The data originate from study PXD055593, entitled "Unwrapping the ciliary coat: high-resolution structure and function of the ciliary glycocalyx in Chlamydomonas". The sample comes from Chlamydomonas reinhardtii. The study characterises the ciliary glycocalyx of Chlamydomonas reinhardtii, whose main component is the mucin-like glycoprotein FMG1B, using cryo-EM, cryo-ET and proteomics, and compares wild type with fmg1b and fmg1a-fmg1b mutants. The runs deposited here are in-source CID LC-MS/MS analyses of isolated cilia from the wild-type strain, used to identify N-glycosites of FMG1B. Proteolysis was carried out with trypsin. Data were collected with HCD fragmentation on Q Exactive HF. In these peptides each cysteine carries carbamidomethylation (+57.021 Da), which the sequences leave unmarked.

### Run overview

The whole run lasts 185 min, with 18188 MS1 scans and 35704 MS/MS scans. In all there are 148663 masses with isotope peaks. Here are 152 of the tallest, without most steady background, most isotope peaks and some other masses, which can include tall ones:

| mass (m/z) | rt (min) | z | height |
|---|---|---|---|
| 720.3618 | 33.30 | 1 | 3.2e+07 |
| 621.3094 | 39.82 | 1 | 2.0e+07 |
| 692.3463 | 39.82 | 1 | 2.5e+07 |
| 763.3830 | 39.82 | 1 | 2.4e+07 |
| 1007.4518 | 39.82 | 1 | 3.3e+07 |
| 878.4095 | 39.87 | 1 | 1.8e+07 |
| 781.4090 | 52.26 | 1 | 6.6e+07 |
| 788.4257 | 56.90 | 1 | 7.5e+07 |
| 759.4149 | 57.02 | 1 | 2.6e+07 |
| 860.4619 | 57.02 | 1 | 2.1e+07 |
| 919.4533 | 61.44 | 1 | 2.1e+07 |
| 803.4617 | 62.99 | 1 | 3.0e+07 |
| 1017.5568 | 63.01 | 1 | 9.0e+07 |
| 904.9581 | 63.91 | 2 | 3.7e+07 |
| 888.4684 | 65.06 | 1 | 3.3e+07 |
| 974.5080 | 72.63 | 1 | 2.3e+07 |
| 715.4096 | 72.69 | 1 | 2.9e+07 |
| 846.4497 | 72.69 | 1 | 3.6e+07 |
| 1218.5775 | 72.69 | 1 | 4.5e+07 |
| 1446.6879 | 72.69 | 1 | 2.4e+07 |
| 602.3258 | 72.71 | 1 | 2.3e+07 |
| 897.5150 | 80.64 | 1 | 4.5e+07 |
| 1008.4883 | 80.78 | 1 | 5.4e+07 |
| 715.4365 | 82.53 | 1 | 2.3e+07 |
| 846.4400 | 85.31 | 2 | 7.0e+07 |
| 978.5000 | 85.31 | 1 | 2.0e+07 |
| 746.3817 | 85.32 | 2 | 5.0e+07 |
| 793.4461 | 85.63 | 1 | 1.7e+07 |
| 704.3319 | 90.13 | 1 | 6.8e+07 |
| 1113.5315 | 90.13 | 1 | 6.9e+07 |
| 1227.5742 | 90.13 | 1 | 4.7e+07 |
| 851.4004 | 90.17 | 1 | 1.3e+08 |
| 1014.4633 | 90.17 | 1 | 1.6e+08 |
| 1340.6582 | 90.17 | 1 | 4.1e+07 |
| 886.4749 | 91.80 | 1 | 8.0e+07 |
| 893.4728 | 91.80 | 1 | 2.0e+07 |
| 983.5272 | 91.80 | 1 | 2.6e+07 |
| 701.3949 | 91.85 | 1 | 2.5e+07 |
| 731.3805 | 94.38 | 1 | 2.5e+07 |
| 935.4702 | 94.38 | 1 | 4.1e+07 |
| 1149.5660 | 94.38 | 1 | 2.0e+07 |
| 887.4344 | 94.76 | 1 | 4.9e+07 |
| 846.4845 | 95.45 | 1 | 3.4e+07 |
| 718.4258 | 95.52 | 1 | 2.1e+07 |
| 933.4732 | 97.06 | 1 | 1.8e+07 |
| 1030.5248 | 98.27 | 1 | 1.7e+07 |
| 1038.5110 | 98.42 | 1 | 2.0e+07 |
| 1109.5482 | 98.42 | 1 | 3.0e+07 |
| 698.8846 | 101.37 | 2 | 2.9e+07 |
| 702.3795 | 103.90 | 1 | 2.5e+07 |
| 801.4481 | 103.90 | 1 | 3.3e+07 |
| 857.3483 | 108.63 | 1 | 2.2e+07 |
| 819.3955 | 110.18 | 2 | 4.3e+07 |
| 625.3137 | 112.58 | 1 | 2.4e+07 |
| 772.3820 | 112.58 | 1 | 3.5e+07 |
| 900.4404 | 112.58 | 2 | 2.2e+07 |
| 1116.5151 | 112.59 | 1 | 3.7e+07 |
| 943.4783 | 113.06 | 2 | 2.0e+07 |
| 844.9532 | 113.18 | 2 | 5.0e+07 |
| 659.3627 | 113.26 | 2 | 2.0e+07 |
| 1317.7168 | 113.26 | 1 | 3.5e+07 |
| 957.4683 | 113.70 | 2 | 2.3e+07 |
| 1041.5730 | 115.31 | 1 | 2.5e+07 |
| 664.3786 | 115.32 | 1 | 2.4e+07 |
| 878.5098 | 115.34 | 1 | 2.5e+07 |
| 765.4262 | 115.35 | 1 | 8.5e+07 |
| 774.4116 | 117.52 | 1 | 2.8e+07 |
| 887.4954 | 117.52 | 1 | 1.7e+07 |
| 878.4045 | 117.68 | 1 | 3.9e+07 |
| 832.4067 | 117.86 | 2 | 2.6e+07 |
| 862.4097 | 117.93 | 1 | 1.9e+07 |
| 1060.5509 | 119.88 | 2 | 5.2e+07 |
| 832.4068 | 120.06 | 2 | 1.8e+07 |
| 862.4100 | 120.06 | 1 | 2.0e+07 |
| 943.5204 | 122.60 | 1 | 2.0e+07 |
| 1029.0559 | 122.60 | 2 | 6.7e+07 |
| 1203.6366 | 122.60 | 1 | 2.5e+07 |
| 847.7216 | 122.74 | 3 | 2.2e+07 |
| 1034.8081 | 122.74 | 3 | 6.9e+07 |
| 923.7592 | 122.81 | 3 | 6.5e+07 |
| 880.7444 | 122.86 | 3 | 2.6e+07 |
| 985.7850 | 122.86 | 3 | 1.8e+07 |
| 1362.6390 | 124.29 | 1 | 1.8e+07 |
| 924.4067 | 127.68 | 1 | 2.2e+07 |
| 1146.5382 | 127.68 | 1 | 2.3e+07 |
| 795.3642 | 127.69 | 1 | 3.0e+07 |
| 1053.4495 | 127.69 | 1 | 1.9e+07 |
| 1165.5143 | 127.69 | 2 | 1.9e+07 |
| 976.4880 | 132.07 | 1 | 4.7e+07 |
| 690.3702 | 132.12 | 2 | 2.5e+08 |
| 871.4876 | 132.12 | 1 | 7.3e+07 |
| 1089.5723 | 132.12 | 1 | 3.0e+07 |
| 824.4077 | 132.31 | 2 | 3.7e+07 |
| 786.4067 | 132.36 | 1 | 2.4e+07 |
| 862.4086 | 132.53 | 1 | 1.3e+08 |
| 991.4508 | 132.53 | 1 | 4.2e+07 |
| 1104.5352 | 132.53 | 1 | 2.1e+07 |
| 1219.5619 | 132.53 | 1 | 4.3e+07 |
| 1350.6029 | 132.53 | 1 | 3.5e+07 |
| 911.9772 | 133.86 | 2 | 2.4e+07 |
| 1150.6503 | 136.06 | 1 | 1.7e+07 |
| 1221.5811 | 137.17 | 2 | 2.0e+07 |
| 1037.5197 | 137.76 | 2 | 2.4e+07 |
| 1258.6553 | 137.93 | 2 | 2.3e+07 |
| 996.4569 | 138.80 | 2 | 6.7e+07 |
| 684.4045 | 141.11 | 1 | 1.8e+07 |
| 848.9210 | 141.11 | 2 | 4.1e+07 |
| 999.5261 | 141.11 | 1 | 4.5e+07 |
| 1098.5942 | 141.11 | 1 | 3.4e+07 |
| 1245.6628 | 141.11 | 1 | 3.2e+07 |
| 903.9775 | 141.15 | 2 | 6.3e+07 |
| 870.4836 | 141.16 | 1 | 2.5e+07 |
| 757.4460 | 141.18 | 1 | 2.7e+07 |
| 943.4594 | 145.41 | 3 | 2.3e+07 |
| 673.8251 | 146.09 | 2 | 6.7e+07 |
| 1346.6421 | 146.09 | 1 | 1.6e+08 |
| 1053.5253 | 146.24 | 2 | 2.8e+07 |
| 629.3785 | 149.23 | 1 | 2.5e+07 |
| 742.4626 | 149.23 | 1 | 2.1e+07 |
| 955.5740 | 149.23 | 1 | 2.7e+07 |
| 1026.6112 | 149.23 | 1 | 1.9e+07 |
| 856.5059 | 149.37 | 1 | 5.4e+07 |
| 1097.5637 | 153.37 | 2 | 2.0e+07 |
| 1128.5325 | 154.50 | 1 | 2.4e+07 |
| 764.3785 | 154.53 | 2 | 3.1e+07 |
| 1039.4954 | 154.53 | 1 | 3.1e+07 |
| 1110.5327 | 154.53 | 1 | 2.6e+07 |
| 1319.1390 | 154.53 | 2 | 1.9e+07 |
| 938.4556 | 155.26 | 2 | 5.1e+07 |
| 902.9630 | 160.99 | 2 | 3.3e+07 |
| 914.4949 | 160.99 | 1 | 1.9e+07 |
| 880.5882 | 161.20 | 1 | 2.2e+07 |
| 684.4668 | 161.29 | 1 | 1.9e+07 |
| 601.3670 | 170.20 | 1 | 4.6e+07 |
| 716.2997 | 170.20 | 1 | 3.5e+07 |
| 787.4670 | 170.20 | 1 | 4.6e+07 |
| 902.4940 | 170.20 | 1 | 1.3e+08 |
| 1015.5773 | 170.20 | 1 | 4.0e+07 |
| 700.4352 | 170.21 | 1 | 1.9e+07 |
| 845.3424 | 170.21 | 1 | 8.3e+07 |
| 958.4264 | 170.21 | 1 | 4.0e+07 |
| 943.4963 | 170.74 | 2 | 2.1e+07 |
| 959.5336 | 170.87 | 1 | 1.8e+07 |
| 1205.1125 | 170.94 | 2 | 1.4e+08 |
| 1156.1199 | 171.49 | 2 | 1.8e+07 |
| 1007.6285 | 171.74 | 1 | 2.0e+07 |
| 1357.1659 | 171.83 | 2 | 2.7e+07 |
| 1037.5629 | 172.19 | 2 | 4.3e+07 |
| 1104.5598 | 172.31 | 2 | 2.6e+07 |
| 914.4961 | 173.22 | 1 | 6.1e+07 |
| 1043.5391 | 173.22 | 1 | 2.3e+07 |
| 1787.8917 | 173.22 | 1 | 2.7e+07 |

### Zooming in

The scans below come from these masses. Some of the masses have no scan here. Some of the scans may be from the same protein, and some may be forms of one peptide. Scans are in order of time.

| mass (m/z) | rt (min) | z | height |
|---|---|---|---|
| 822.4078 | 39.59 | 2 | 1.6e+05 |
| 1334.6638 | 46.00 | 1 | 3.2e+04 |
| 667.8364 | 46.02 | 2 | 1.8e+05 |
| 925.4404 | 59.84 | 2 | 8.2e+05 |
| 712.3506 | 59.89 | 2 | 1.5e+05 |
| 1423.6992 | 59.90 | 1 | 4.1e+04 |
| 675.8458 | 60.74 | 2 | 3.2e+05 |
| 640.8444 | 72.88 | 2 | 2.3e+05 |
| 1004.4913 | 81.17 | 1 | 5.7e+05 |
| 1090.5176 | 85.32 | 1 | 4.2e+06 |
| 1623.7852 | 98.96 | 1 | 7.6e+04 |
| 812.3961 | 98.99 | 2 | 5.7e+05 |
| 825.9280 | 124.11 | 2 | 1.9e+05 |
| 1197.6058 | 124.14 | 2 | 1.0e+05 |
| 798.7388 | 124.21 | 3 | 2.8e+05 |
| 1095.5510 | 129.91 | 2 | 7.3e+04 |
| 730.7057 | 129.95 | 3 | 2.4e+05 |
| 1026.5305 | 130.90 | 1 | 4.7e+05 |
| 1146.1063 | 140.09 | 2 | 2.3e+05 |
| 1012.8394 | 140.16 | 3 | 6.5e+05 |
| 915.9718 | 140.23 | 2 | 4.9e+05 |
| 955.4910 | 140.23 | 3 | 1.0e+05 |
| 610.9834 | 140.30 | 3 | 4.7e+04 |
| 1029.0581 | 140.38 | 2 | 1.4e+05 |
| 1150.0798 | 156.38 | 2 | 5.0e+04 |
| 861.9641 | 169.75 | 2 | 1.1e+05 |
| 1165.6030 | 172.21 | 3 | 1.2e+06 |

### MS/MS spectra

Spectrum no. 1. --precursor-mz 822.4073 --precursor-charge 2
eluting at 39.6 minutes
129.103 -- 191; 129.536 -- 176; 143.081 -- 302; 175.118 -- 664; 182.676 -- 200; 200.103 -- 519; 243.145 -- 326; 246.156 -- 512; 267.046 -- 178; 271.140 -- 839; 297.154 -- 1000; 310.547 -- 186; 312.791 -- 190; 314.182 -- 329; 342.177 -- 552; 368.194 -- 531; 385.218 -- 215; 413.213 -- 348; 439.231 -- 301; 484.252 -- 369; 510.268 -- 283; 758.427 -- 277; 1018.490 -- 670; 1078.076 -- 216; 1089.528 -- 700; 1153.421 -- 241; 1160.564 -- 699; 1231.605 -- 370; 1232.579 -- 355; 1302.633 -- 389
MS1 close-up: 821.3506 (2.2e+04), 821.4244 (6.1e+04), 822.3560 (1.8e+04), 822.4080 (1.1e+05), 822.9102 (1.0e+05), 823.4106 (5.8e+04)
Proposed peptide: AAAGAAAAAGGQQTATEAR
How sure: 99%
Source protein: SAM domain-containing protein (CHLRE_16g687966v5, A0A2K3CW66)
Annotation:
* 143.081 = b2
* 175.118 = y1
* 200.103 = internal AAG
* 243.145 = a4
* 246.156 = y2
* 271.140 = b4
* 314.182 = a5
* 342.177 = b5
* 385.218 = a6
* 413.213 = b6
* 484.252 = b7
* 1018.490 = y10
* 1089.528 = y11
* 1160.564 = y12
* 1231.605 = y13
* 1302.633 = y14

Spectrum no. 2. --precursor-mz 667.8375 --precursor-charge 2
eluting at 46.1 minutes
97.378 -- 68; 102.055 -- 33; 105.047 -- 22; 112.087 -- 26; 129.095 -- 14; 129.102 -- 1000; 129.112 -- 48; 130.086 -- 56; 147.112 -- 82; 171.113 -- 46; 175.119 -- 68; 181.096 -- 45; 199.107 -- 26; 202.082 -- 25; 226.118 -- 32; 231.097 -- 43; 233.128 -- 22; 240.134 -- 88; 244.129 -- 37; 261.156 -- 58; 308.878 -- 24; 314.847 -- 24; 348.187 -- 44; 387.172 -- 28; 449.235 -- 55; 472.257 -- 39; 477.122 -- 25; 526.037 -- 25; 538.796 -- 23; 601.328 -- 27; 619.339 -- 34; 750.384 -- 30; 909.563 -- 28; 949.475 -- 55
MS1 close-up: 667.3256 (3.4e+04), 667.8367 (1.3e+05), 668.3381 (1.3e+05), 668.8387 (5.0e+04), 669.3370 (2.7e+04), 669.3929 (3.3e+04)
Proposed peptide: EEKPTMGLTSNK
How sure: 99%
Source protein: Uncharacterized protein (CHLRE_09g393954v5, A8J098)
Annotation:
* 102.055 = a1
* 129.102 = y1-H2O
* 130.086 = y1-NH3
* 147.112 = y1
* 231.097 = a2
* 244.129 = y2-NH3
* 261.156 = y2
* 348.187 = y3
* 387.172 = b7²⁺
* 449.235 = y4
* 538.796 = y10²⁺
* 601.328 = y6-H2O
* 619.339 = y6
* 750.384 = y7

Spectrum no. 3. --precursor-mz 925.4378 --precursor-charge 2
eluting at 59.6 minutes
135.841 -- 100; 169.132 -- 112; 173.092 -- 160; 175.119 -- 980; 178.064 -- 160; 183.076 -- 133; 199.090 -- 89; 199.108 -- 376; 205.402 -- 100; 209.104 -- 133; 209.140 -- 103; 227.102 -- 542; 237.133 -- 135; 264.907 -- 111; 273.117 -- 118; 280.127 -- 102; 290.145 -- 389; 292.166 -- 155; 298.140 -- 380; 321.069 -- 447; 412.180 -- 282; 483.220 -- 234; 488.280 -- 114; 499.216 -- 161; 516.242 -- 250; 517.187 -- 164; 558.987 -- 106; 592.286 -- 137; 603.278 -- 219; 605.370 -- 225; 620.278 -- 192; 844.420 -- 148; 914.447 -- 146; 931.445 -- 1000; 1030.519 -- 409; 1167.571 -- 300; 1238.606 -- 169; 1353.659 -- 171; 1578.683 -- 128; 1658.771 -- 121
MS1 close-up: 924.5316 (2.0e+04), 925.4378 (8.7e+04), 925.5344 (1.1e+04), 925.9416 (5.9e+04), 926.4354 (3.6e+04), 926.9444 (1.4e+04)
Proposed peptide: EAPEANAHVSQLSPEDR
How sure: 99%
Source protein: Uncharacterized protein (CHLRE_09g393954v5, A8J098)
Annotation:
* 173.092 = a2
* 175.119 = y1
* 183.076 = b2-H2O
* 199.108 = internal PE-CO
* 209.104 = internal AH
* 209.140 = internal HV-CO
* 227.102 = internal PE
* 237.133 = internal HV
* 273.117 = y2-NH3
* 280.127 = b3-H2O
* 290.145 = y2
* 298.140 = b3
* 412.180 = internal PEAN
* 483.220 = internal PEANA
* 499.216 = y4-NH3
* 516.242 = y4
* 603.278 = y5
* 620.278 = internal PEANAH
* 844.420 = y7
* 931.445 = y8
* 1030.519 = y9
* 1167.571 = y10
* 1238.606 = y11

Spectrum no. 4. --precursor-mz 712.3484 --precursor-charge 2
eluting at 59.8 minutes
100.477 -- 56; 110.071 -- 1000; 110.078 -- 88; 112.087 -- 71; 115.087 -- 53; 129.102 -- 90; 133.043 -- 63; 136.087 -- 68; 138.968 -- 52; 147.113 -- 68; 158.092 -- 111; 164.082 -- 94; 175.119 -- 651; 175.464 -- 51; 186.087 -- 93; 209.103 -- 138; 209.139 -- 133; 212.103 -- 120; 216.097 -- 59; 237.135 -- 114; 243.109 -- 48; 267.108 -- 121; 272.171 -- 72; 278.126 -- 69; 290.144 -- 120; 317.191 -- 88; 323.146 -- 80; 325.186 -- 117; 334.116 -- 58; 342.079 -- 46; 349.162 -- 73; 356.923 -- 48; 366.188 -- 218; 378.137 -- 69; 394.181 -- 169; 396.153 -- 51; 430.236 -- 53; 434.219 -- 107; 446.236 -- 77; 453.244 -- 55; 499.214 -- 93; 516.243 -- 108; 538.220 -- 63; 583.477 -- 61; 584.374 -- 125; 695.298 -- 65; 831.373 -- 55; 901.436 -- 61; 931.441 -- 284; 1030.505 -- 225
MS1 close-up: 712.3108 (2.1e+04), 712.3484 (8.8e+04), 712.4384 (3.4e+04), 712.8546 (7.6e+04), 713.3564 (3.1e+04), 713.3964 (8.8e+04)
Against scan 3, this peptide measures about 426.18 Da lighter. Shared peaks include scan 3's y1, y2, y4, y8 and y9.
Proposed peptide: ANAHVSQLSPEDR
How sure: 99%
Source protein: Uncharacterized protein (CHLRE_09g393954v5, A8J098)
Annotation:
* 110.071 = immonium H
* 112.087 = immonium R-NH3
* 158.092 = a2
* 175.119 = y1
* 186.087 = b2
* 209.103 = internal AH
* 209.139 = internal HV-CO
* 216.097 = internal SQ
* 237.135 = internal HV
* 290.144 = y2
* 323.146 = internal NAH
* 366.188 = a4
* 394.181 = b4
* 499.214 = y4-NH3
* 516.243 = y4
* 931.441 = y8
* 1030.505 = y9

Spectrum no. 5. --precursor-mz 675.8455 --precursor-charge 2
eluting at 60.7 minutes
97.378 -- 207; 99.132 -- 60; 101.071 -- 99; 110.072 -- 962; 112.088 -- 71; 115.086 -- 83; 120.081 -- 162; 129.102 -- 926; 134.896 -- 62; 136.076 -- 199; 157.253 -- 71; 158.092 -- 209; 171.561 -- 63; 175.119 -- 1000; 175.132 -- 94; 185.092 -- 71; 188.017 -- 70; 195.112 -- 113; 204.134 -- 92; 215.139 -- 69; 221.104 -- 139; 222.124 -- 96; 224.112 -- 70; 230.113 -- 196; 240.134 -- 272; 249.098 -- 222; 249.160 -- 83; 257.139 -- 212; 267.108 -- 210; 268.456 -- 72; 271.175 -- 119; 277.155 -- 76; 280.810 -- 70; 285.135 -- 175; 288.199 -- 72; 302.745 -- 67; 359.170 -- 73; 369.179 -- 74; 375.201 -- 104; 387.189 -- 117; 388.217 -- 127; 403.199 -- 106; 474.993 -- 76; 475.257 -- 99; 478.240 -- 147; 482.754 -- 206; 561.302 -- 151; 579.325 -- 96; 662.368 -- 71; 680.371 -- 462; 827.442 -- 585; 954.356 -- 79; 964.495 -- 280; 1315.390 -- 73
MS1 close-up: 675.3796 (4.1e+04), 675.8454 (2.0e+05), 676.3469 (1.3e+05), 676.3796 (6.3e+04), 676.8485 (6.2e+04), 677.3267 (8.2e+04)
Proposed peptide: EKEHFTQYLR
How sure: 99%
Source protein: Uncharacterized protein (CHLRE_09g393954v5, A8J098)
Annotation:
* 101.071 = immonium Q
* 110.072 = immonium H
* 112.088 = immonium R-NH3
* 120.081 = immonium F
* 136.076 = immonium Y
* 158.092 = y1-NH3
* 175.119 = y1
* 230.113 = internal TQ
* 240.134 = b2-H2O
* 249.098 = internal EH-H2O
* 249.160 = internal YL-CO
* 257.139 = internal HF-CO
* 267.108 = internal EH
* 271.175 = y2-NH3
* 277.155 = internal YL
* 285.135 = internal HF
* 288.199 = y2
* 369.179 = b3-H2O
* 387.189 = b3
* 482.754 = y7²⁺
* 579.325 = y4
* 662.368 = y5-H2O
* 680.371 = y5
* 827.442 = y6
* 964.495 = y7

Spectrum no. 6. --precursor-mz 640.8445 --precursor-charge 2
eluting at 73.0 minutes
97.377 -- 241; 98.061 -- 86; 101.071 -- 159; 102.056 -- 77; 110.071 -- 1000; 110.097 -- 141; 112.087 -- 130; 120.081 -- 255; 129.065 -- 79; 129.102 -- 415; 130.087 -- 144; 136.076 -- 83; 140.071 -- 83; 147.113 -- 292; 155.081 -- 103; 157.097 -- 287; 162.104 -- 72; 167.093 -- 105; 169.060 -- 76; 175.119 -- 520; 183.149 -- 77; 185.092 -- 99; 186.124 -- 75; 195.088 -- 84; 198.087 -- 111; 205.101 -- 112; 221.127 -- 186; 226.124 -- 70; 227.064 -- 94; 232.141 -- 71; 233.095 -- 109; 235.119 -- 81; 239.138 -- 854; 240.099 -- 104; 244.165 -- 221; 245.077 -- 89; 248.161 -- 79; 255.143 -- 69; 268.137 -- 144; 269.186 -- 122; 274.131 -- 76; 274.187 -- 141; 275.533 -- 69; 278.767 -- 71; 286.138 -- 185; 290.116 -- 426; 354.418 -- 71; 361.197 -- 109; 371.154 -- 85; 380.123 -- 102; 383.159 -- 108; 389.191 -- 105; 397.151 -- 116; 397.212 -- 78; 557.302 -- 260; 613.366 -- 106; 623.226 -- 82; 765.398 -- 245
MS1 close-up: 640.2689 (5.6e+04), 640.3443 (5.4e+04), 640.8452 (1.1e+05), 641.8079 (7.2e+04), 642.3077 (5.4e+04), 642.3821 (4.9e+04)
Proposed peptide: TMGLIAHPGEVR
How sure: 99%
Source protein: Cilia- and flagella-associated protein 251 (CHLRE_03g185650v5, A0A2K3DY12)
Annotation:
* 102.056 = immonium E
* 110.071 = immonium H
* 112.087 = immonium R-NH3
* 175.119 = y1
* 205.101 = a2
* 233.095 = b2
* 274.187 = y2
* 286.138 = internal GEV
* 290.116 = b3
* 557.302 = y5
* 765.398 = y7

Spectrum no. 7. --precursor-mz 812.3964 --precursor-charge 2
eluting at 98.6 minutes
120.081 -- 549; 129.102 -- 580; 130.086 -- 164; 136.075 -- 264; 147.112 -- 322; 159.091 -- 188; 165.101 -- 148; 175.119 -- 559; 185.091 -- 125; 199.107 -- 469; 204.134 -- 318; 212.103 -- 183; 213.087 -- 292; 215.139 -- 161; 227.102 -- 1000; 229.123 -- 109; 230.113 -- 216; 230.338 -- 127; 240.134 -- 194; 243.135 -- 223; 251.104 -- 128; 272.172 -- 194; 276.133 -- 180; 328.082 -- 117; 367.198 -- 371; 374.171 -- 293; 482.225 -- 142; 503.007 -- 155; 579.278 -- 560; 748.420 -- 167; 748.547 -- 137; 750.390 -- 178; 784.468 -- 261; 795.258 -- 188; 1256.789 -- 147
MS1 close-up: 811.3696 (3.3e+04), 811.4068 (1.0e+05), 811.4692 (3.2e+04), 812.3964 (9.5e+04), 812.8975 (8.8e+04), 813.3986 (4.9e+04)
Proposed peptide: PEFQWTQKPDYGK
How sure: 99%
Source protein: Uncharacterized protein (CHLRE_09g393954v5, A8J098)
Annotation:
* 120.081 = immonium F
* 129.102 = y1-H2O
* 130.086 = y1-NH3
* 136.075 = immonium Y
* 147.112 = y1
* 159.091 = immonium W
* 185.091 = internal PD-CO
* 199.107 = a2
* 204.134 = y2
* 212.103 = internal TQ-H2O
* 213.087 = internal PD
* 227.102 = b2
* 230.113 = internal TQ
* 276.133 = internal FQ
* 367.198 = y3
* 374.171 = b3
* 482.225 = y4
* 579.278 = y5

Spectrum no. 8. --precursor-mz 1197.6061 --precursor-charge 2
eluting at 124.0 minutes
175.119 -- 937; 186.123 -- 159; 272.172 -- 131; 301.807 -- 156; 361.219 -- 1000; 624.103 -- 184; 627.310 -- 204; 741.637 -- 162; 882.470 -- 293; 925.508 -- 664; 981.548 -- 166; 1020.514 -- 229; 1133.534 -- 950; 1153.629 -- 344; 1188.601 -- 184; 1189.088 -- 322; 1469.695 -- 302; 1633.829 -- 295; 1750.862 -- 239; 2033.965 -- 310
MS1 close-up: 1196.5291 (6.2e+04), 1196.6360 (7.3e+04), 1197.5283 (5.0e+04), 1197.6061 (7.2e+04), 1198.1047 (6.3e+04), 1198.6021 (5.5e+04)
Proposed peptide: GPAEFELPERDVEPLAPADSVR
How sure: 90%
Source protein: SAM domain-containing protein (CHLRE_16g687966v5, A0A2K3CW66)
Annotation:
* 175.119 = y1
* 361.219 = y3
* 627.310 = y6-NH3
* 882.470 = y16²⁺
* 925.508 = y9
* 1020.514 = y18²⁺
* 1153.629 = y11
* 1188.601 = p-H2O²⁺
* 1189.088 = p-NH3²⁺
* 1469.695 = b13
* 1633.829 = y15-NH3
* 1750.862 = b16
* 2033.965 = b19

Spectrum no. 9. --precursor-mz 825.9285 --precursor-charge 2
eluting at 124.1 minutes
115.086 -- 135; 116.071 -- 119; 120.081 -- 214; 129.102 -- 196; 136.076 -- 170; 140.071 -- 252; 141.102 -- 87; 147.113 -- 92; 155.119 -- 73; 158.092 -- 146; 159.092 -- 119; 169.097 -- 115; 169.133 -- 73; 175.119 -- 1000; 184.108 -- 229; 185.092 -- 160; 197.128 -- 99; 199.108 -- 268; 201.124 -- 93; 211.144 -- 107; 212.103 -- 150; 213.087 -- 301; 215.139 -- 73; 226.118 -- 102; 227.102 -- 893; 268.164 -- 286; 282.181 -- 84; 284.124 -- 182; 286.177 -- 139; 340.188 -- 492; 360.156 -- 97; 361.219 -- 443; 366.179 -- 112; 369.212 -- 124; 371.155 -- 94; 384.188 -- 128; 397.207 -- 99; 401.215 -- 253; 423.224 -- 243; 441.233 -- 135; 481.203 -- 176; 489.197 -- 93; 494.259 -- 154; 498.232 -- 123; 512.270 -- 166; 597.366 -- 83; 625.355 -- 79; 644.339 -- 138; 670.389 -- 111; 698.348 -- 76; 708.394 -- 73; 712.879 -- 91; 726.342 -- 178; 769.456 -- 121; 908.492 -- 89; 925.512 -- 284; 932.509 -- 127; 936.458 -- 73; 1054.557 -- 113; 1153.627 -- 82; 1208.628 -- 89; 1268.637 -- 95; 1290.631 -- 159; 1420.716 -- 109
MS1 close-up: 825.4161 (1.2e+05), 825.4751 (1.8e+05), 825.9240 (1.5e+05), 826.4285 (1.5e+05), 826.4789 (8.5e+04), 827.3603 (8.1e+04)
Relative to scan 8, the neutral mass is about 743.36 Da lighter. The two peak together, so the shorter may have broken off the longer in the ion source. The peaks in common include that scan's y1, y3, y9 and y11. Moved by the same mass: that scan's b13 to 726.342 (b6 here), b19 to 1290.631 (b12 here).
Proposed peptide: PERDVEPLAPADSVR
How sure: 99%
Source protein: SAM domain-containing protein (CHLRE_16g687966v5, A0A2K3CW66)
Annotation:
* 141.102 = internal AP-CO
* 158.092 = y1-NH3
* 169.097 = internal AP
* 175.119 = y1
* 199.108 = a2
* 211.144 = internal PL
* 227.102 = b2
* 282.181 = internal PLA
* 284.124 = internal PAD
* 340.188 = internal EPL
* 361.219 = y3
* 366.179 = b3-NH3
* 371.155 = internal PADS
* 481.203 = b4-NH3
* 498.232 = b4
* 644.339 = y6
* 698.348 = y7-NH3
* 712.879 = y13²⁺
* 726.342 = b6
* 908.492 = y9-NH3
* 925.512 = y9
* 1054.557 = y10
* 1153.627 = y11
* 1268.637 = y12
* 1290.631 = b12

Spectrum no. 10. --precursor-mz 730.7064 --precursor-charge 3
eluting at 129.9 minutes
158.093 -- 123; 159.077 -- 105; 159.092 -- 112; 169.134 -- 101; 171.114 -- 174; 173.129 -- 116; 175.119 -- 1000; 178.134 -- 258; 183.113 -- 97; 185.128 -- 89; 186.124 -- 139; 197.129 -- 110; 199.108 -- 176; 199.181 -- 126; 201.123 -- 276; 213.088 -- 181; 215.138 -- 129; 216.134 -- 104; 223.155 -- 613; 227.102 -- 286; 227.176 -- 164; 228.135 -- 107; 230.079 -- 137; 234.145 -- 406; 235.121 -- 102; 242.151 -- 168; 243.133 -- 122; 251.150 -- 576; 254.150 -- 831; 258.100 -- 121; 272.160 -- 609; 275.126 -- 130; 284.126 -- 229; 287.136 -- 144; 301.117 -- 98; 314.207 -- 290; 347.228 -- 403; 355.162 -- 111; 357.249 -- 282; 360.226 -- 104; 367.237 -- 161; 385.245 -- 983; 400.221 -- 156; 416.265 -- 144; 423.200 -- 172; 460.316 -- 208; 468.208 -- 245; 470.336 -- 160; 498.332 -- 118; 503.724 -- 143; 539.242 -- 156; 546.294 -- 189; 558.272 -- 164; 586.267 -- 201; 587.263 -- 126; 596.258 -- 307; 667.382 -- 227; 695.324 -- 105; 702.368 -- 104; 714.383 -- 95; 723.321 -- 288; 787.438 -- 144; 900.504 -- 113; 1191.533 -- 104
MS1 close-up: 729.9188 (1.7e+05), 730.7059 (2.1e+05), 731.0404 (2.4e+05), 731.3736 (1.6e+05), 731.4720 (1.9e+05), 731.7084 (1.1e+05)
Proposed peptide: HLGDYHPDAANVLAGLADNVK
How sure: 99%
Source protein: SAM domain-containing protein (CHLRE_16g687966v5, A0A2K3CW66)
Annotation:
* 223.155 = a2
* 242.151 = internal LAG
* 251.150 = b2
* 284.126 = internal PDA
* 301.117 = internal ADN
* 355.162 = internal PDAA
* 360.226 = y3
* 423.200 = b4
* 468.208 = b8²⁺
* 503.724 = b9²⁺
* 539.242 = b10²⁺
* 546.294 = y5
* 558.272 = a5
* 586.267 = b5
* 587.263 = b11-H2O²⁺
* 596.258 = b11²⁺
* 695.324 = a6
* 723.321 = b6
* 787.438 = y8
* 900.504 = y9
* 1191.533 = b11

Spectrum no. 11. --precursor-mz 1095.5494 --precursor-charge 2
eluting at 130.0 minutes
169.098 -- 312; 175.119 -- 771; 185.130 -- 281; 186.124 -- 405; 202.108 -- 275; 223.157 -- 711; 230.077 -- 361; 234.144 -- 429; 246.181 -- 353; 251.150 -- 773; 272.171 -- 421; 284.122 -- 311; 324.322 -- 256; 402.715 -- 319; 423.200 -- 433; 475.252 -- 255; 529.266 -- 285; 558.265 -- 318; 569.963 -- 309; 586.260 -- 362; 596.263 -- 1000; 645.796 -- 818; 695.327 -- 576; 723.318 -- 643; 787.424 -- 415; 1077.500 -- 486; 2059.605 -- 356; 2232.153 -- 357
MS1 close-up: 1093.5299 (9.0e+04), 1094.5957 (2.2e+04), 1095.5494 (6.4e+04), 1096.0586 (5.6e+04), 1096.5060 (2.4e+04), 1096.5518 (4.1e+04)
The same neutral mass as scan 10, at another charge and at about the same time. The peaks in common include scan 10's b2, b4, b5, b6, b11²⁺ and y8.
Proposed peptide: HLGDYHPDAANVLAGLADNVK
How sure: 90%
Source protein: SAM domain-containing protein (CHLRE_16g687966v5, A0A2K3CW66)
Annotation:
* 185.130 = internal LA
* 223.157 = a2
* 230.077 = internal DN
* 246.181 = y2
* 251.150 = b2
* 284.122 = internal PDA
* 423.200 = b4
* 475.252 = y4
* 529.266 = y5-NH3
* 558.265 = a5
* 586.260 = b5
* 596.263 = b11²⁺
* 645.796 = b12²⁺
* 695.327 = a6
* 723.318 = b6
* 787.424 = y8

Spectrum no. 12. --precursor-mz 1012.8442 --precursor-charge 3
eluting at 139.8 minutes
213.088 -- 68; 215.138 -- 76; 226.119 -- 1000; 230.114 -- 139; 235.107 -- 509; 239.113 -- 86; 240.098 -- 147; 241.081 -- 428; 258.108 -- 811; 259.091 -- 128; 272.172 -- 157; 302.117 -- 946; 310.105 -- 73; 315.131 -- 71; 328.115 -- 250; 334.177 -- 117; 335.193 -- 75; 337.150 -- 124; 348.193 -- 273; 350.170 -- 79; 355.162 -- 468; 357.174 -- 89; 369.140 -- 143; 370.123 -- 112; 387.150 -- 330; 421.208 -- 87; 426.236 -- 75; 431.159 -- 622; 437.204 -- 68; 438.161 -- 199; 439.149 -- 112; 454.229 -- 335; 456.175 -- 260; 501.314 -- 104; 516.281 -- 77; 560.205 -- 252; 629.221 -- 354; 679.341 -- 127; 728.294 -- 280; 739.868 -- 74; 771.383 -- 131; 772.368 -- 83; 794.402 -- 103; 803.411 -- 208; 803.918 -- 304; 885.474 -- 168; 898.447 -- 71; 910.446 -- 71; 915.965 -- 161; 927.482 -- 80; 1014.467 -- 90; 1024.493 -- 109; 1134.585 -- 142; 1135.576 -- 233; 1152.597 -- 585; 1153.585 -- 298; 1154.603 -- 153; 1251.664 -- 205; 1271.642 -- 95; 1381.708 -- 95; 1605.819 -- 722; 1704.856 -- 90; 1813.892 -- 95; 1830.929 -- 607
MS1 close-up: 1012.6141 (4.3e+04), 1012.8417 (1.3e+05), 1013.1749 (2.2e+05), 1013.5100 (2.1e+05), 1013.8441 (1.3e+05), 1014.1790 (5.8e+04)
Proposed peptide: (ac)-MQEESVYALIPQPQEVPQRPAMHTSK
How sure: 90%
Source protein: Uncharacterized protein (CHLRE_09g393954v5, A8J098)
Annotation:
* 226.119 = internal PQ
* 230.114 = internal QE-CO
* 235.107 = internal YA
* 239.113 = internal HT
* 240.098 = internal QE-H2O
* 241.081 = internal EE-H2O
* 258.108 = internal QE
* 259.091 = internal EE
* 302.117 = b2
* 334.177 = internal VYA
* 335.193 = y3
* 337.150 = internal PQE-H2O
* 348.193 = internal YAL
* 350.170 = internal SVY
* 355.162 = internal PQE
* 369.140 = internal QEE-H2O
* 387.150 = internal QEE
* 421.208 = internal SVYA
* 431.159 = b3
* 454.229 = internal PQEV
* 560.205 = b4
* 629.221 = b5-H2O
* 679.341 = internal PQPQEV
* 728.294 = b6-H2O
* 771.383 = y7
* 794.402 = y14-H2O²⁺
* 803.411 = y14²⁺
* 803.918 = y14²⁺+i
* 915.965 = y16²⁺
* 927.482 = y8
* 1134.585 = y10-H2O
* 1135.576 = y10-NH3
* 1152.597 = y10
* 1251.664 = y11
* 1605.819 = y14
* 1813.892 = y16-NH3
* 1830.929 = y16

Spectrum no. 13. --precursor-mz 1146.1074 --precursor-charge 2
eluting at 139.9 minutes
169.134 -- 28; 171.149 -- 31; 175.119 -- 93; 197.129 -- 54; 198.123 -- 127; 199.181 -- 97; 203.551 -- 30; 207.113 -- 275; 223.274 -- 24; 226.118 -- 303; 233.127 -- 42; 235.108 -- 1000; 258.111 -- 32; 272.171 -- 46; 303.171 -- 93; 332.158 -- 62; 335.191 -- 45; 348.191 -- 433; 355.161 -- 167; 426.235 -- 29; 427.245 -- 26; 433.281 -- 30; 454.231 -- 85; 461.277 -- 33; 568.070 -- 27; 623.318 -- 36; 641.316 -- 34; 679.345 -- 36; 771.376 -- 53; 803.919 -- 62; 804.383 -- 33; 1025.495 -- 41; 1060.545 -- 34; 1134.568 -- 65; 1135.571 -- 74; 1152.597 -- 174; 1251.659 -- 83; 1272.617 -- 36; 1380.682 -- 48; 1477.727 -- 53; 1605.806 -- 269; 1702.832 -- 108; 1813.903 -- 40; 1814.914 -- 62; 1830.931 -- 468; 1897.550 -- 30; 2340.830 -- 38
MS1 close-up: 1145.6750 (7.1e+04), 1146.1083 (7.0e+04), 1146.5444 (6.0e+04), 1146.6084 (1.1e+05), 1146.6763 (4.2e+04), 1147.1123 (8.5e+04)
Against scan 12, this peptide measures about 745.31 Da lighter. Shared peaks include scan 12's y3, y7, y10, y11, y14 and y16.
Proposed peptide: YALIPQPQEVPQRPAMHTSK
How sure: 90%
Source protein: Uncharacterized protein (CHLRE_09g393954v5, A8J098)
Annotation:
* 169.134 = internal VP-CO
* 197.129 = internal VP
* 198.123 = internal PQ-CO
* 207.113 = a2
* 226.118 = internal PQ
* 235.108 = b2
* 335.191 = y3
* 348.191 = b3
* 355.161 = internal PQE
* 433.281 = a4
* 454.231 = internal PQEV
* 461.277 = b4
* 771.376 = y7
* 1134.568 = y10-H2O
* 1135.571 = y10-NH3
* 1152.597 = y10
* 1251.659 = y11
* 1380.682 = y12
* 1605.806 = y14
* 1813.903 = y16-NH3
* 1814.914 = y16-NH3+i
* 1830.931 = y16

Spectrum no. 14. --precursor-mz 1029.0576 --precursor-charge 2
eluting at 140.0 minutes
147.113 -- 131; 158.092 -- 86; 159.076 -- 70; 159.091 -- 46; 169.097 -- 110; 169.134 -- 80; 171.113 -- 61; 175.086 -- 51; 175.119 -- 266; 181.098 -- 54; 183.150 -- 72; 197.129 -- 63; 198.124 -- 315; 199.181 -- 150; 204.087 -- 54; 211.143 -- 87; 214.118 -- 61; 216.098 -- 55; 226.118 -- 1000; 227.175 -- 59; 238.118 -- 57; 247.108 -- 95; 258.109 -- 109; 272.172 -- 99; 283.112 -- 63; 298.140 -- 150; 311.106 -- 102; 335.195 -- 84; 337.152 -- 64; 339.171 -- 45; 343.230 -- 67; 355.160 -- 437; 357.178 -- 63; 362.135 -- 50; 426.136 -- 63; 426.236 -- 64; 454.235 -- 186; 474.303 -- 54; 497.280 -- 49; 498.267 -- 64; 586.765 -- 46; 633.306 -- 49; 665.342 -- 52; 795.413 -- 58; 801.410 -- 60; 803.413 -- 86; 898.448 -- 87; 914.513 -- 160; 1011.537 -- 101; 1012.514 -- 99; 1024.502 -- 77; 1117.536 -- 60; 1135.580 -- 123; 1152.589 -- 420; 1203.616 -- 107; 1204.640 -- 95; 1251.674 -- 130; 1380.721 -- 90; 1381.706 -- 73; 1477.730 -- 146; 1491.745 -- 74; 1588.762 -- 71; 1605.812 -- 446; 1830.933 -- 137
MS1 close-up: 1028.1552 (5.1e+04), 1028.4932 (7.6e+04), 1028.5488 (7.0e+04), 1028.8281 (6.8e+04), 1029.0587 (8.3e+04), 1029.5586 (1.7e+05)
Relative to scan 13, the neutral mass is about 234.10 Da lighter. Shared peaks include that scan's y3, y10, y11, y14 and y16. Moved by the same mass: that scan's b4 to 227.175 (b2 here).
Proposed peptide: LIPQPQEVPQRPAMHTSK
How sure: 90%
Source protein: Uncharacterized protein (CHLRE_09g393954v5, A8J098)
Annotation:
* 147.113 = y1
* 199.181 = a2
* 227.175 = b2
* 335.195 = y3
* 337.152 = internal PQE-H2O
* 355.160 = internal PQE
* 357.178 = internal QEV
* 454.235 = y4-H2O
* 803.413 = y14²⁺
* 1135.580 = y10-NH3
* 1152.589 = y10
* 1251.674 = y11
* 1380.721 = y12
* 1491.745 = y13-NH3
* 1588.762 = y14-NH3
* 1605.812 = y14
* 1830.933 = y16

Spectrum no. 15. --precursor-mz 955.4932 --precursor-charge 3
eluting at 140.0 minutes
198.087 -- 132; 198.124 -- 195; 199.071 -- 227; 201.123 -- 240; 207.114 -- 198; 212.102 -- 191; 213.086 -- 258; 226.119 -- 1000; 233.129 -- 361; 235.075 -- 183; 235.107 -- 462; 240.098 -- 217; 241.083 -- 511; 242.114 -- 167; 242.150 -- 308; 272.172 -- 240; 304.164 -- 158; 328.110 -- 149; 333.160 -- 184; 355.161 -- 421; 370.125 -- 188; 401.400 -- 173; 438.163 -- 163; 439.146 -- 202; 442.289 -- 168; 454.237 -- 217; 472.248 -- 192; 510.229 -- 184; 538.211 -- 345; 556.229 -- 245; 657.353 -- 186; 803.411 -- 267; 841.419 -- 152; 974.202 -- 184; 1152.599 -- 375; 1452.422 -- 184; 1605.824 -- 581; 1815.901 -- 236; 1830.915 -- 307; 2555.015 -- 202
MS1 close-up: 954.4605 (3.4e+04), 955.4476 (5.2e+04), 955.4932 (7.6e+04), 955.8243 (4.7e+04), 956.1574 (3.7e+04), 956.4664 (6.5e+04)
Proposed peptide: QEESVYALIPQPQEVPQRPAMHTSK at M+1
How sure: 60%
Other possibilities: none of these (40%)
Source protein: Uncharacterized protein (CHLRE_09g393954v5, A8J098), if the peptide is right
Annotation:
* 240.098 = b2-H2O
* 241.083 = b2-NH3
* 355.161 = internal PQE
* 370.125 = b3-NH3
* 454.237 = y4-H2O
* 472.248 = y4
* 556.229 = b5-NH3
* 803.411 = y14²⁺
* 1152.599 = y10
* 1605.824 = y14
* 1830.915 = y16

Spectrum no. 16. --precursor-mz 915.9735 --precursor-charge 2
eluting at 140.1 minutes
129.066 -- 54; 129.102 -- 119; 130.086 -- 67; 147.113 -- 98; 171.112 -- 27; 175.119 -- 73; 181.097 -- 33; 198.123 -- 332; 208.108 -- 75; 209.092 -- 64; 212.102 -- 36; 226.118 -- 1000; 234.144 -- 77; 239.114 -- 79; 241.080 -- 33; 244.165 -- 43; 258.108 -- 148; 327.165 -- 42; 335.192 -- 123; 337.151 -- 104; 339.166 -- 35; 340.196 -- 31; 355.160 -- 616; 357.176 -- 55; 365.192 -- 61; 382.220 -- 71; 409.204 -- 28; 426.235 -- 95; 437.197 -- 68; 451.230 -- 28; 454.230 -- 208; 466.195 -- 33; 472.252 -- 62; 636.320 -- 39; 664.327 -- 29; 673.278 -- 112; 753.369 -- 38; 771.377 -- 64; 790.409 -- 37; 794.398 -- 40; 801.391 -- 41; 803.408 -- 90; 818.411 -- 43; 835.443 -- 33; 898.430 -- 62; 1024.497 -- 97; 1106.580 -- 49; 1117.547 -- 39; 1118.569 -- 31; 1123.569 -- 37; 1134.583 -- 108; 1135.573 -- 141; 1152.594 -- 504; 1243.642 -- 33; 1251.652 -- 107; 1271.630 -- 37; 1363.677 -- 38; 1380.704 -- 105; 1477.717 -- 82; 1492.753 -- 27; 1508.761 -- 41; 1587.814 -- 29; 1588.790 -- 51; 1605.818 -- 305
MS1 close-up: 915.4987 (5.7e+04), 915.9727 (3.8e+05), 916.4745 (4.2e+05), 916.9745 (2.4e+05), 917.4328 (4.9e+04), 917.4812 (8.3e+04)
Relative to scan 14, the neutral mass is about 226.17 Da lighter. Shared peaks include that scan's y1, y3, y10, y11, y12, y14 and y14²⁺.
Proposed peptide: PQPQEVPQRPAMHTSK
How sure: 99%
Source protein: Uncharacterized protein (CHLRE_09g393954v5, A8J098)
Annotation:
* 129.102 = y1-H2O
* 130.086 = y1-NH3
* 147.113 = y1
* 198.123 = a2
* 208.108 = b2-H2O
* 209.092 = b2-NH3
* 226.118 = b2
* 234.144 = y2
* 239.114 = internal HT
* 258.108 = internal QE
* 335.192 = y3
* 337.151 = internal PQE-H2O
* 339.166 = internal QEV-H2O
* 355.160 = internal PQE
* 357.176 = internal QEV
* 382.220 = internal PQR
* 437.197 = internal PAMH
* 451.230 = b4
* 454.230 = internal PQEV
* 472.252 = y4
* 753.369 = y7-H2O
* 771.377 = y7
* 794.398 = y14-H2O²⁺
* 803.408 = y14²⁺
* 1134.583 = y10-H2O
* 1135.573 = y10-NH3
* 1152.594 = y10
* 1251.652 = y11
* 1363.677 = y12-NH3
* 1380.704 = y12
* 1508.761 = y13
* 1587.814 = y14-H2O
* 1588.790 = y14-NH3
* 1605.818 = y14

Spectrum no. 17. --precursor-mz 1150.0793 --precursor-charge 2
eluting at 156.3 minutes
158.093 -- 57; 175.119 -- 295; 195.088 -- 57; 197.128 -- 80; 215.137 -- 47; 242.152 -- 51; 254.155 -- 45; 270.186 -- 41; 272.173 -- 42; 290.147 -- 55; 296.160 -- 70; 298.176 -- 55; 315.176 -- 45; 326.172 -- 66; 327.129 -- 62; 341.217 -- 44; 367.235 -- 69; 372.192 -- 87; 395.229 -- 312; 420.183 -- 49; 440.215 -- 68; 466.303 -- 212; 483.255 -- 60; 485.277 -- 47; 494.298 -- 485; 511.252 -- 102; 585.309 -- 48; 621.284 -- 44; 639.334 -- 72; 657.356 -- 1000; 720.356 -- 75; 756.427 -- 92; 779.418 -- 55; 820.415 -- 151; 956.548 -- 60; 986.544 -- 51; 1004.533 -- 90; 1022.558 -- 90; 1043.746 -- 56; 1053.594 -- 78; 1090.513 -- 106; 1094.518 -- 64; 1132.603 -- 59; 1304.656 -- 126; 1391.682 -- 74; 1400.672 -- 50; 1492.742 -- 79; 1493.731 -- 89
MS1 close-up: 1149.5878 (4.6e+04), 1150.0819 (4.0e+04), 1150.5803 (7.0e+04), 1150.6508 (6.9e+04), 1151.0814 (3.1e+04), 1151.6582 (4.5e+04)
Proposed peptide: (pyro)-QLFLQGHTSPITCIVTTEDR
How sure: 99%
Source protein: Cilia- and flagella-associated protein 251 (CHLRE_03g185650v5, A0A2K3DY12)
Annotation:
* 158.093 = y1-NH3
* 175.119 = y1
* 197.128 = a2
* 290.147 = y2
* 298.176 = internal SPI
* 372.192 = b3
* 485.277 = b4
* 585.309 = internal PITCI
* 621.284 = y5
* 720.356 = y6
* 1094.518 = y9
* 1304.656 = y11
* 1391.682 = y12
* 1492.742 = y13

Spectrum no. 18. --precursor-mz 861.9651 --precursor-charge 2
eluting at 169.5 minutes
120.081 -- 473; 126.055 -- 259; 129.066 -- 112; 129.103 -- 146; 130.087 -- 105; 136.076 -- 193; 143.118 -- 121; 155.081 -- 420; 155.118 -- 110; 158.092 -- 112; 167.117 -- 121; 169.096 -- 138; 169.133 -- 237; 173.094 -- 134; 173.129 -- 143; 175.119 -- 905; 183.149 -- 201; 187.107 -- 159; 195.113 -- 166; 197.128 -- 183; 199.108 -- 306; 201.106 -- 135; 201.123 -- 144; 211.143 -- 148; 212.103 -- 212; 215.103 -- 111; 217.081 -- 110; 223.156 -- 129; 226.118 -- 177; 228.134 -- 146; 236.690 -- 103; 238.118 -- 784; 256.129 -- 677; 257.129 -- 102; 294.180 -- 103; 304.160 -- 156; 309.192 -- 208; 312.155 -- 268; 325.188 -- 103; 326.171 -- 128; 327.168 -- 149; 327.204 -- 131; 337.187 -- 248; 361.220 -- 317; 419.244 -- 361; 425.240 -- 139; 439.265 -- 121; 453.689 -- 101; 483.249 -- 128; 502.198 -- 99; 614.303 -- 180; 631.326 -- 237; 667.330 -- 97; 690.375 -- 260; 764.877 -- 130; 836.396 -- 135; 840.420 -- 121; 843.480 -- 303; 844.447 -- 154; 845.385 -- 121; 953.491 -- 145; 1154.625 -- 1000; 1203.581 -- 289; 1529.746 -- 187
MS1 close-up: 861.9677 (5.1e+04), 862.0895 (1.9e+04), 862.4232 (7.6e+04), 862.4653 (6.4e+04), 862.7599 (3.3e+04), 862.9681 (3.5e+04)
Proposed peptide: DVPGTVPVDLVPDLMR
How sure: 90%
Source protein: Cilia- and flagella-associated protein 251 (CHLRE_03g185650v5, A0A2K3DY12)
Annotation:
* 158.092 = y1-NH3
* 175.119 = y1
* 187.107 = a2
* 215.103 = b2
* 238.118 = internal PGT-H2O
* 256.129 = internal PGT
* 312.155 = b3
* 326.171 = internal PDL
* 419.244 = y3
* 425.240 = internal PVDL
* 614.303 = y5-NH3
* 631.326 = y5
* 843.480 = y7
* 1154.625 = y10

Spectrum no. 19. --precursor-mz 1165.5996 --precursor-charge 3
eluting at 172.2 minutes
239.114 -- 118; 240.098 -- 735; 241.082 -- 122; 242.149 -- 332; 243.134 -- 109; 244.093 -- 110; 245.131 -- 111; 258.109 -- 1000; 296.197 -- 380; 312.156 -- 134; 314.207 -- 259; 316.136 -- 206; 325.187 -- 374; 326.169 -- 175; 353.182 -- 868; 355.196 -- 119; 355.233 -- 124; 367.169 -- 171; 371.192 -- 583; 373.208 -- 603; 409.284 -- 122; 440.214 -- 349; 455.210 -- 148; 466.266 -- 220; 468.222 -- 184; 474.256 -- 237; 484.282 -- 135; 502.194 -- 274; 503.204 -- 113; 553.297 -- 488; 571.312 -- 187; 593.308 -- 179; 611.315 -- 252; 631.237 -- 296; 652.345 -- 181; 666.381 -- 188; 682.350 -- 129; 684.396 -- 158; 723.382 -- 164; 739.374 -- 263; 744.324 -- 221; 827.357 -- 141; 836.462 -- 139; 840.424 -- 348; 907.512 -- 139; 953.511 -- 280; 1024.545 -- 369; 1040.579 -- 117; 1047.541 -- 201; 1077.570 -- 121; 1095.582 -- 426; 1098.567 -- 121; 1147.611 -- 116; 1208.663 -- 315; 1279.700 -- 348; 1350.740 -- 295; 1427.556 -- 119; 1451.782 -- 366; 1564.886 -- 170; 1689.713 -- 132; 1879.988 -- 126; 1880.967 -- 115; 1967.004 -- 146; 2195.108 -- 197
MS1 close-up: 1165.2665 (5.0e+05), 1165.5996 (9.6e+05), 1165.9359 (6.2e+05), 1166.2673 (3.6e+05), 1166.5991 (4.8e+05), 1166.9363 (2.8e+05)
Proposed peptide: EQLLSLLQSTGEPMSGEELTAALAALTGAHTPEK at M+1
How sure: 95%
Source protein: Cilia- and flagella-associated protein 251 (CHLRE_03g185650v5, A0A2K3DY12)
Annotation:
* 239.114 = internal HT
* 240.098 = b2-H2O
* 241.082 = b2-NH3
* 242.149 = internal QL
* 243.134 = internal EL
* 258.109 = b2
* 296.197 = internal LLS-H2O
* 314.207 = internal LLS
* 316.136 = internal PMS
* 353.182 = b3-H2O
* 355.196 = y3-H2O
* 355.233 = internal QLL
* 371.192 = b3
* 373.208 = y3
* 466.266 = b4-H2O
* 474.256 = y4
* 484.282 = b4
* 502.194 = internal PMSGE
* 553.297 = b5-H2O
* 571.312 = b5
* 593.308 = y5-H2O
* 611.315 = y5
* 631.237 = internal PMSGEE
* 666.381 = b6-H2O
* 682.350 = y6
* 684.396 = b6
* 739.374 = y7
* 840.424 = y8
* 953.511 = y9
* 1024.545 = y10
* 1077.570 = y11-H2O
* 1095.582 = y11
* 1208.663 = y12
* 1279.700 = y13
* 1350.740 = y14
* 1451.782 = y15
* 1564.886 = y16
* 1879.988 = y19
* 1967.004 = y20
* 2195.108 = y22

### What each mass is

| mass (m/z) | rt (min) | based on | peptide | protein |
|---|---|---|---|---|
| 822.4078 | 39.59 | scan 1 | AAAGAAAAAGGQQTATEAR | SAM domain-containing protein (A0A2K3CW66) |
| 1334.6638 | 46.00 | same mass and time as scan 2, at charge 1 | EEKPTMGLTSNK | Uncharacterized protein (A8J098) |
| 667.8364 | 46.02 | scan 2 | EEKPTMGLTSNK | Uncharacterized protein (A8J098) |
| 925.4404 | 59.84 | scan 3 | EAPEANAHVSQLSPEDR | Uncharacterized protein (A8J098) |
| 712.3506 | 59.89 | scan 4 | ANAHVSQLSPEDR | Uncharacterized protein (A8J098) |
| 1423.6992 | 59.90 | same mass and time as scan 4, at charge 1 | ANAHVSQLSPEDR | Uncharacterized protein (A8J098) |
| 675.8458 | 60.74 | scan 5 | EKEHFTQYLR | Uncharacterized protein (A8J098) |
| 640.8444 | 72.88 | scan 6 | TMGLIAHPGEVR | Cilia- and flagella-associated protein 251 (A0A2K3DY12) |
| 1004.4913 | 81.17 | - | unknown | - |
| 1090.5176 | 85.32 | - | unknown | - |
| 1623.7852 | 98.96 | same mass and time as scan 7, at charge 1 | PEFQWTQKPDYGK | Uncharacterized protein (A8J098) |
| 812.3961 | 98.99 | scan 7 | PEFQWTQKPDYGK | Uncharacterized protein (A8J098) |
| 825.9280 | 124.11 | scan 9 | PERDVEPLAPADSVR | SAM domain-containing protein (A0A2K3CW66) |
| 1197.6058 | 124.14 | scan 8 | GPAEFELPERDVEPLAPADSVR | SAM domain-containing protein (A0A2K3CW66) |
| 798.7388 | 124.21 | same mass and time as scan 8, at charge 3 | GPAEFELPERDVEPLAPADSVR | SAM domain-containing protein (A0A2K3CW66) |
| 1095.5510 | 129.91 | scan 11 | HLGDYHPDAANVLAGLADNVK | SAM domain-containing protein (A0A2K3CW66) |
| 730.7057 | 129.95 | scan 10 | HLGDYHPDAANVLAGLADNVK | SAM domain-containing protein (A0A2K3CW66) |
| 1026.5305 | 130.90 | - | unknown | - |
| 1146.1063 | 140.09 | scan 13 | YALIPQPQEVPQRPAMHTSK | Uncharacterized protein (A8J098) |
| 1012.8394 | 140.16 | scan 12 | (ac)-MQEESVYALIPQPQEVPQRPAMHTSK | Uncharacterized protein (A8J098) |
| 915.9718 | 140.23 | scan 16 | PQPQEVPQRPAMHTSK | Uncharacterized protein (A8J098) |
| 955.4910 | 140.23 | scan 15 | QEESVYALIPQPQEVPQRPAMHTSK at M+1 (uncertain) | Uncharacterized protein (A8J098), if the peptide is right |
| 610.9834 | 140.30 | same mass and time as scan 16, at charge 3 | PQPQEVPQRPAMHTSK | Uncharacterized protein (A8J098) |
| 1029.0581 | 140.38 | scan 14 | LIPQPQEVPQRPAMHTSK | Uncharacterized protein (A8J098) |
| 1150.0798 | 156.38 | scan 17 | (pyro)-QLFLQGHTSPITCIVTTEDR | Cilia- and flagella-associated protein 251 (A0A2K3DY12) |
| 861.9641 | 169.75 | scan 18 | DVPGTVPVDLVPDLMR | Cilia- and flagella-associated protein 251 (A0A2K3DY12) |
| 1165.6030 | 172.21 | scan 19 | EQLLSLLQSTGEPMSGEELTAALAALTGAHTPEK at M+1 | Cilia- and flagella-associated protein 251 (A0A2K3DY12) |

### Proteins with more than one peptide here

- Scans 1, 8, 9, 10 and 11: 4 peptides of SAM domain-containing protein (CHLRE_16g687966v5, A0A2K3CW66). These scans cover residues 738-759, 892-910 and 1141-1161 of its 1307 residues.
- Scans 2, 3, 4, 5, 7, 12, 13, 14 and 16: 9 peptides of Uncharacterized protein (CHLRE_09g393954v5, A8J098). These scans cover residues 1-26, 91-102, 123-135, 150-159 and 162-178 of its 240 residues. Scan 15 may belong here too.
- Scans 6, 17, 18 and 19: 4 peptides of Cilia- and flagella-associated protein 251 (CHLRE_03g185650v5, A0A2K3DY12). These scans cover residues 53-72, 663-674, 754-769 and 844-877 of its 906 residues.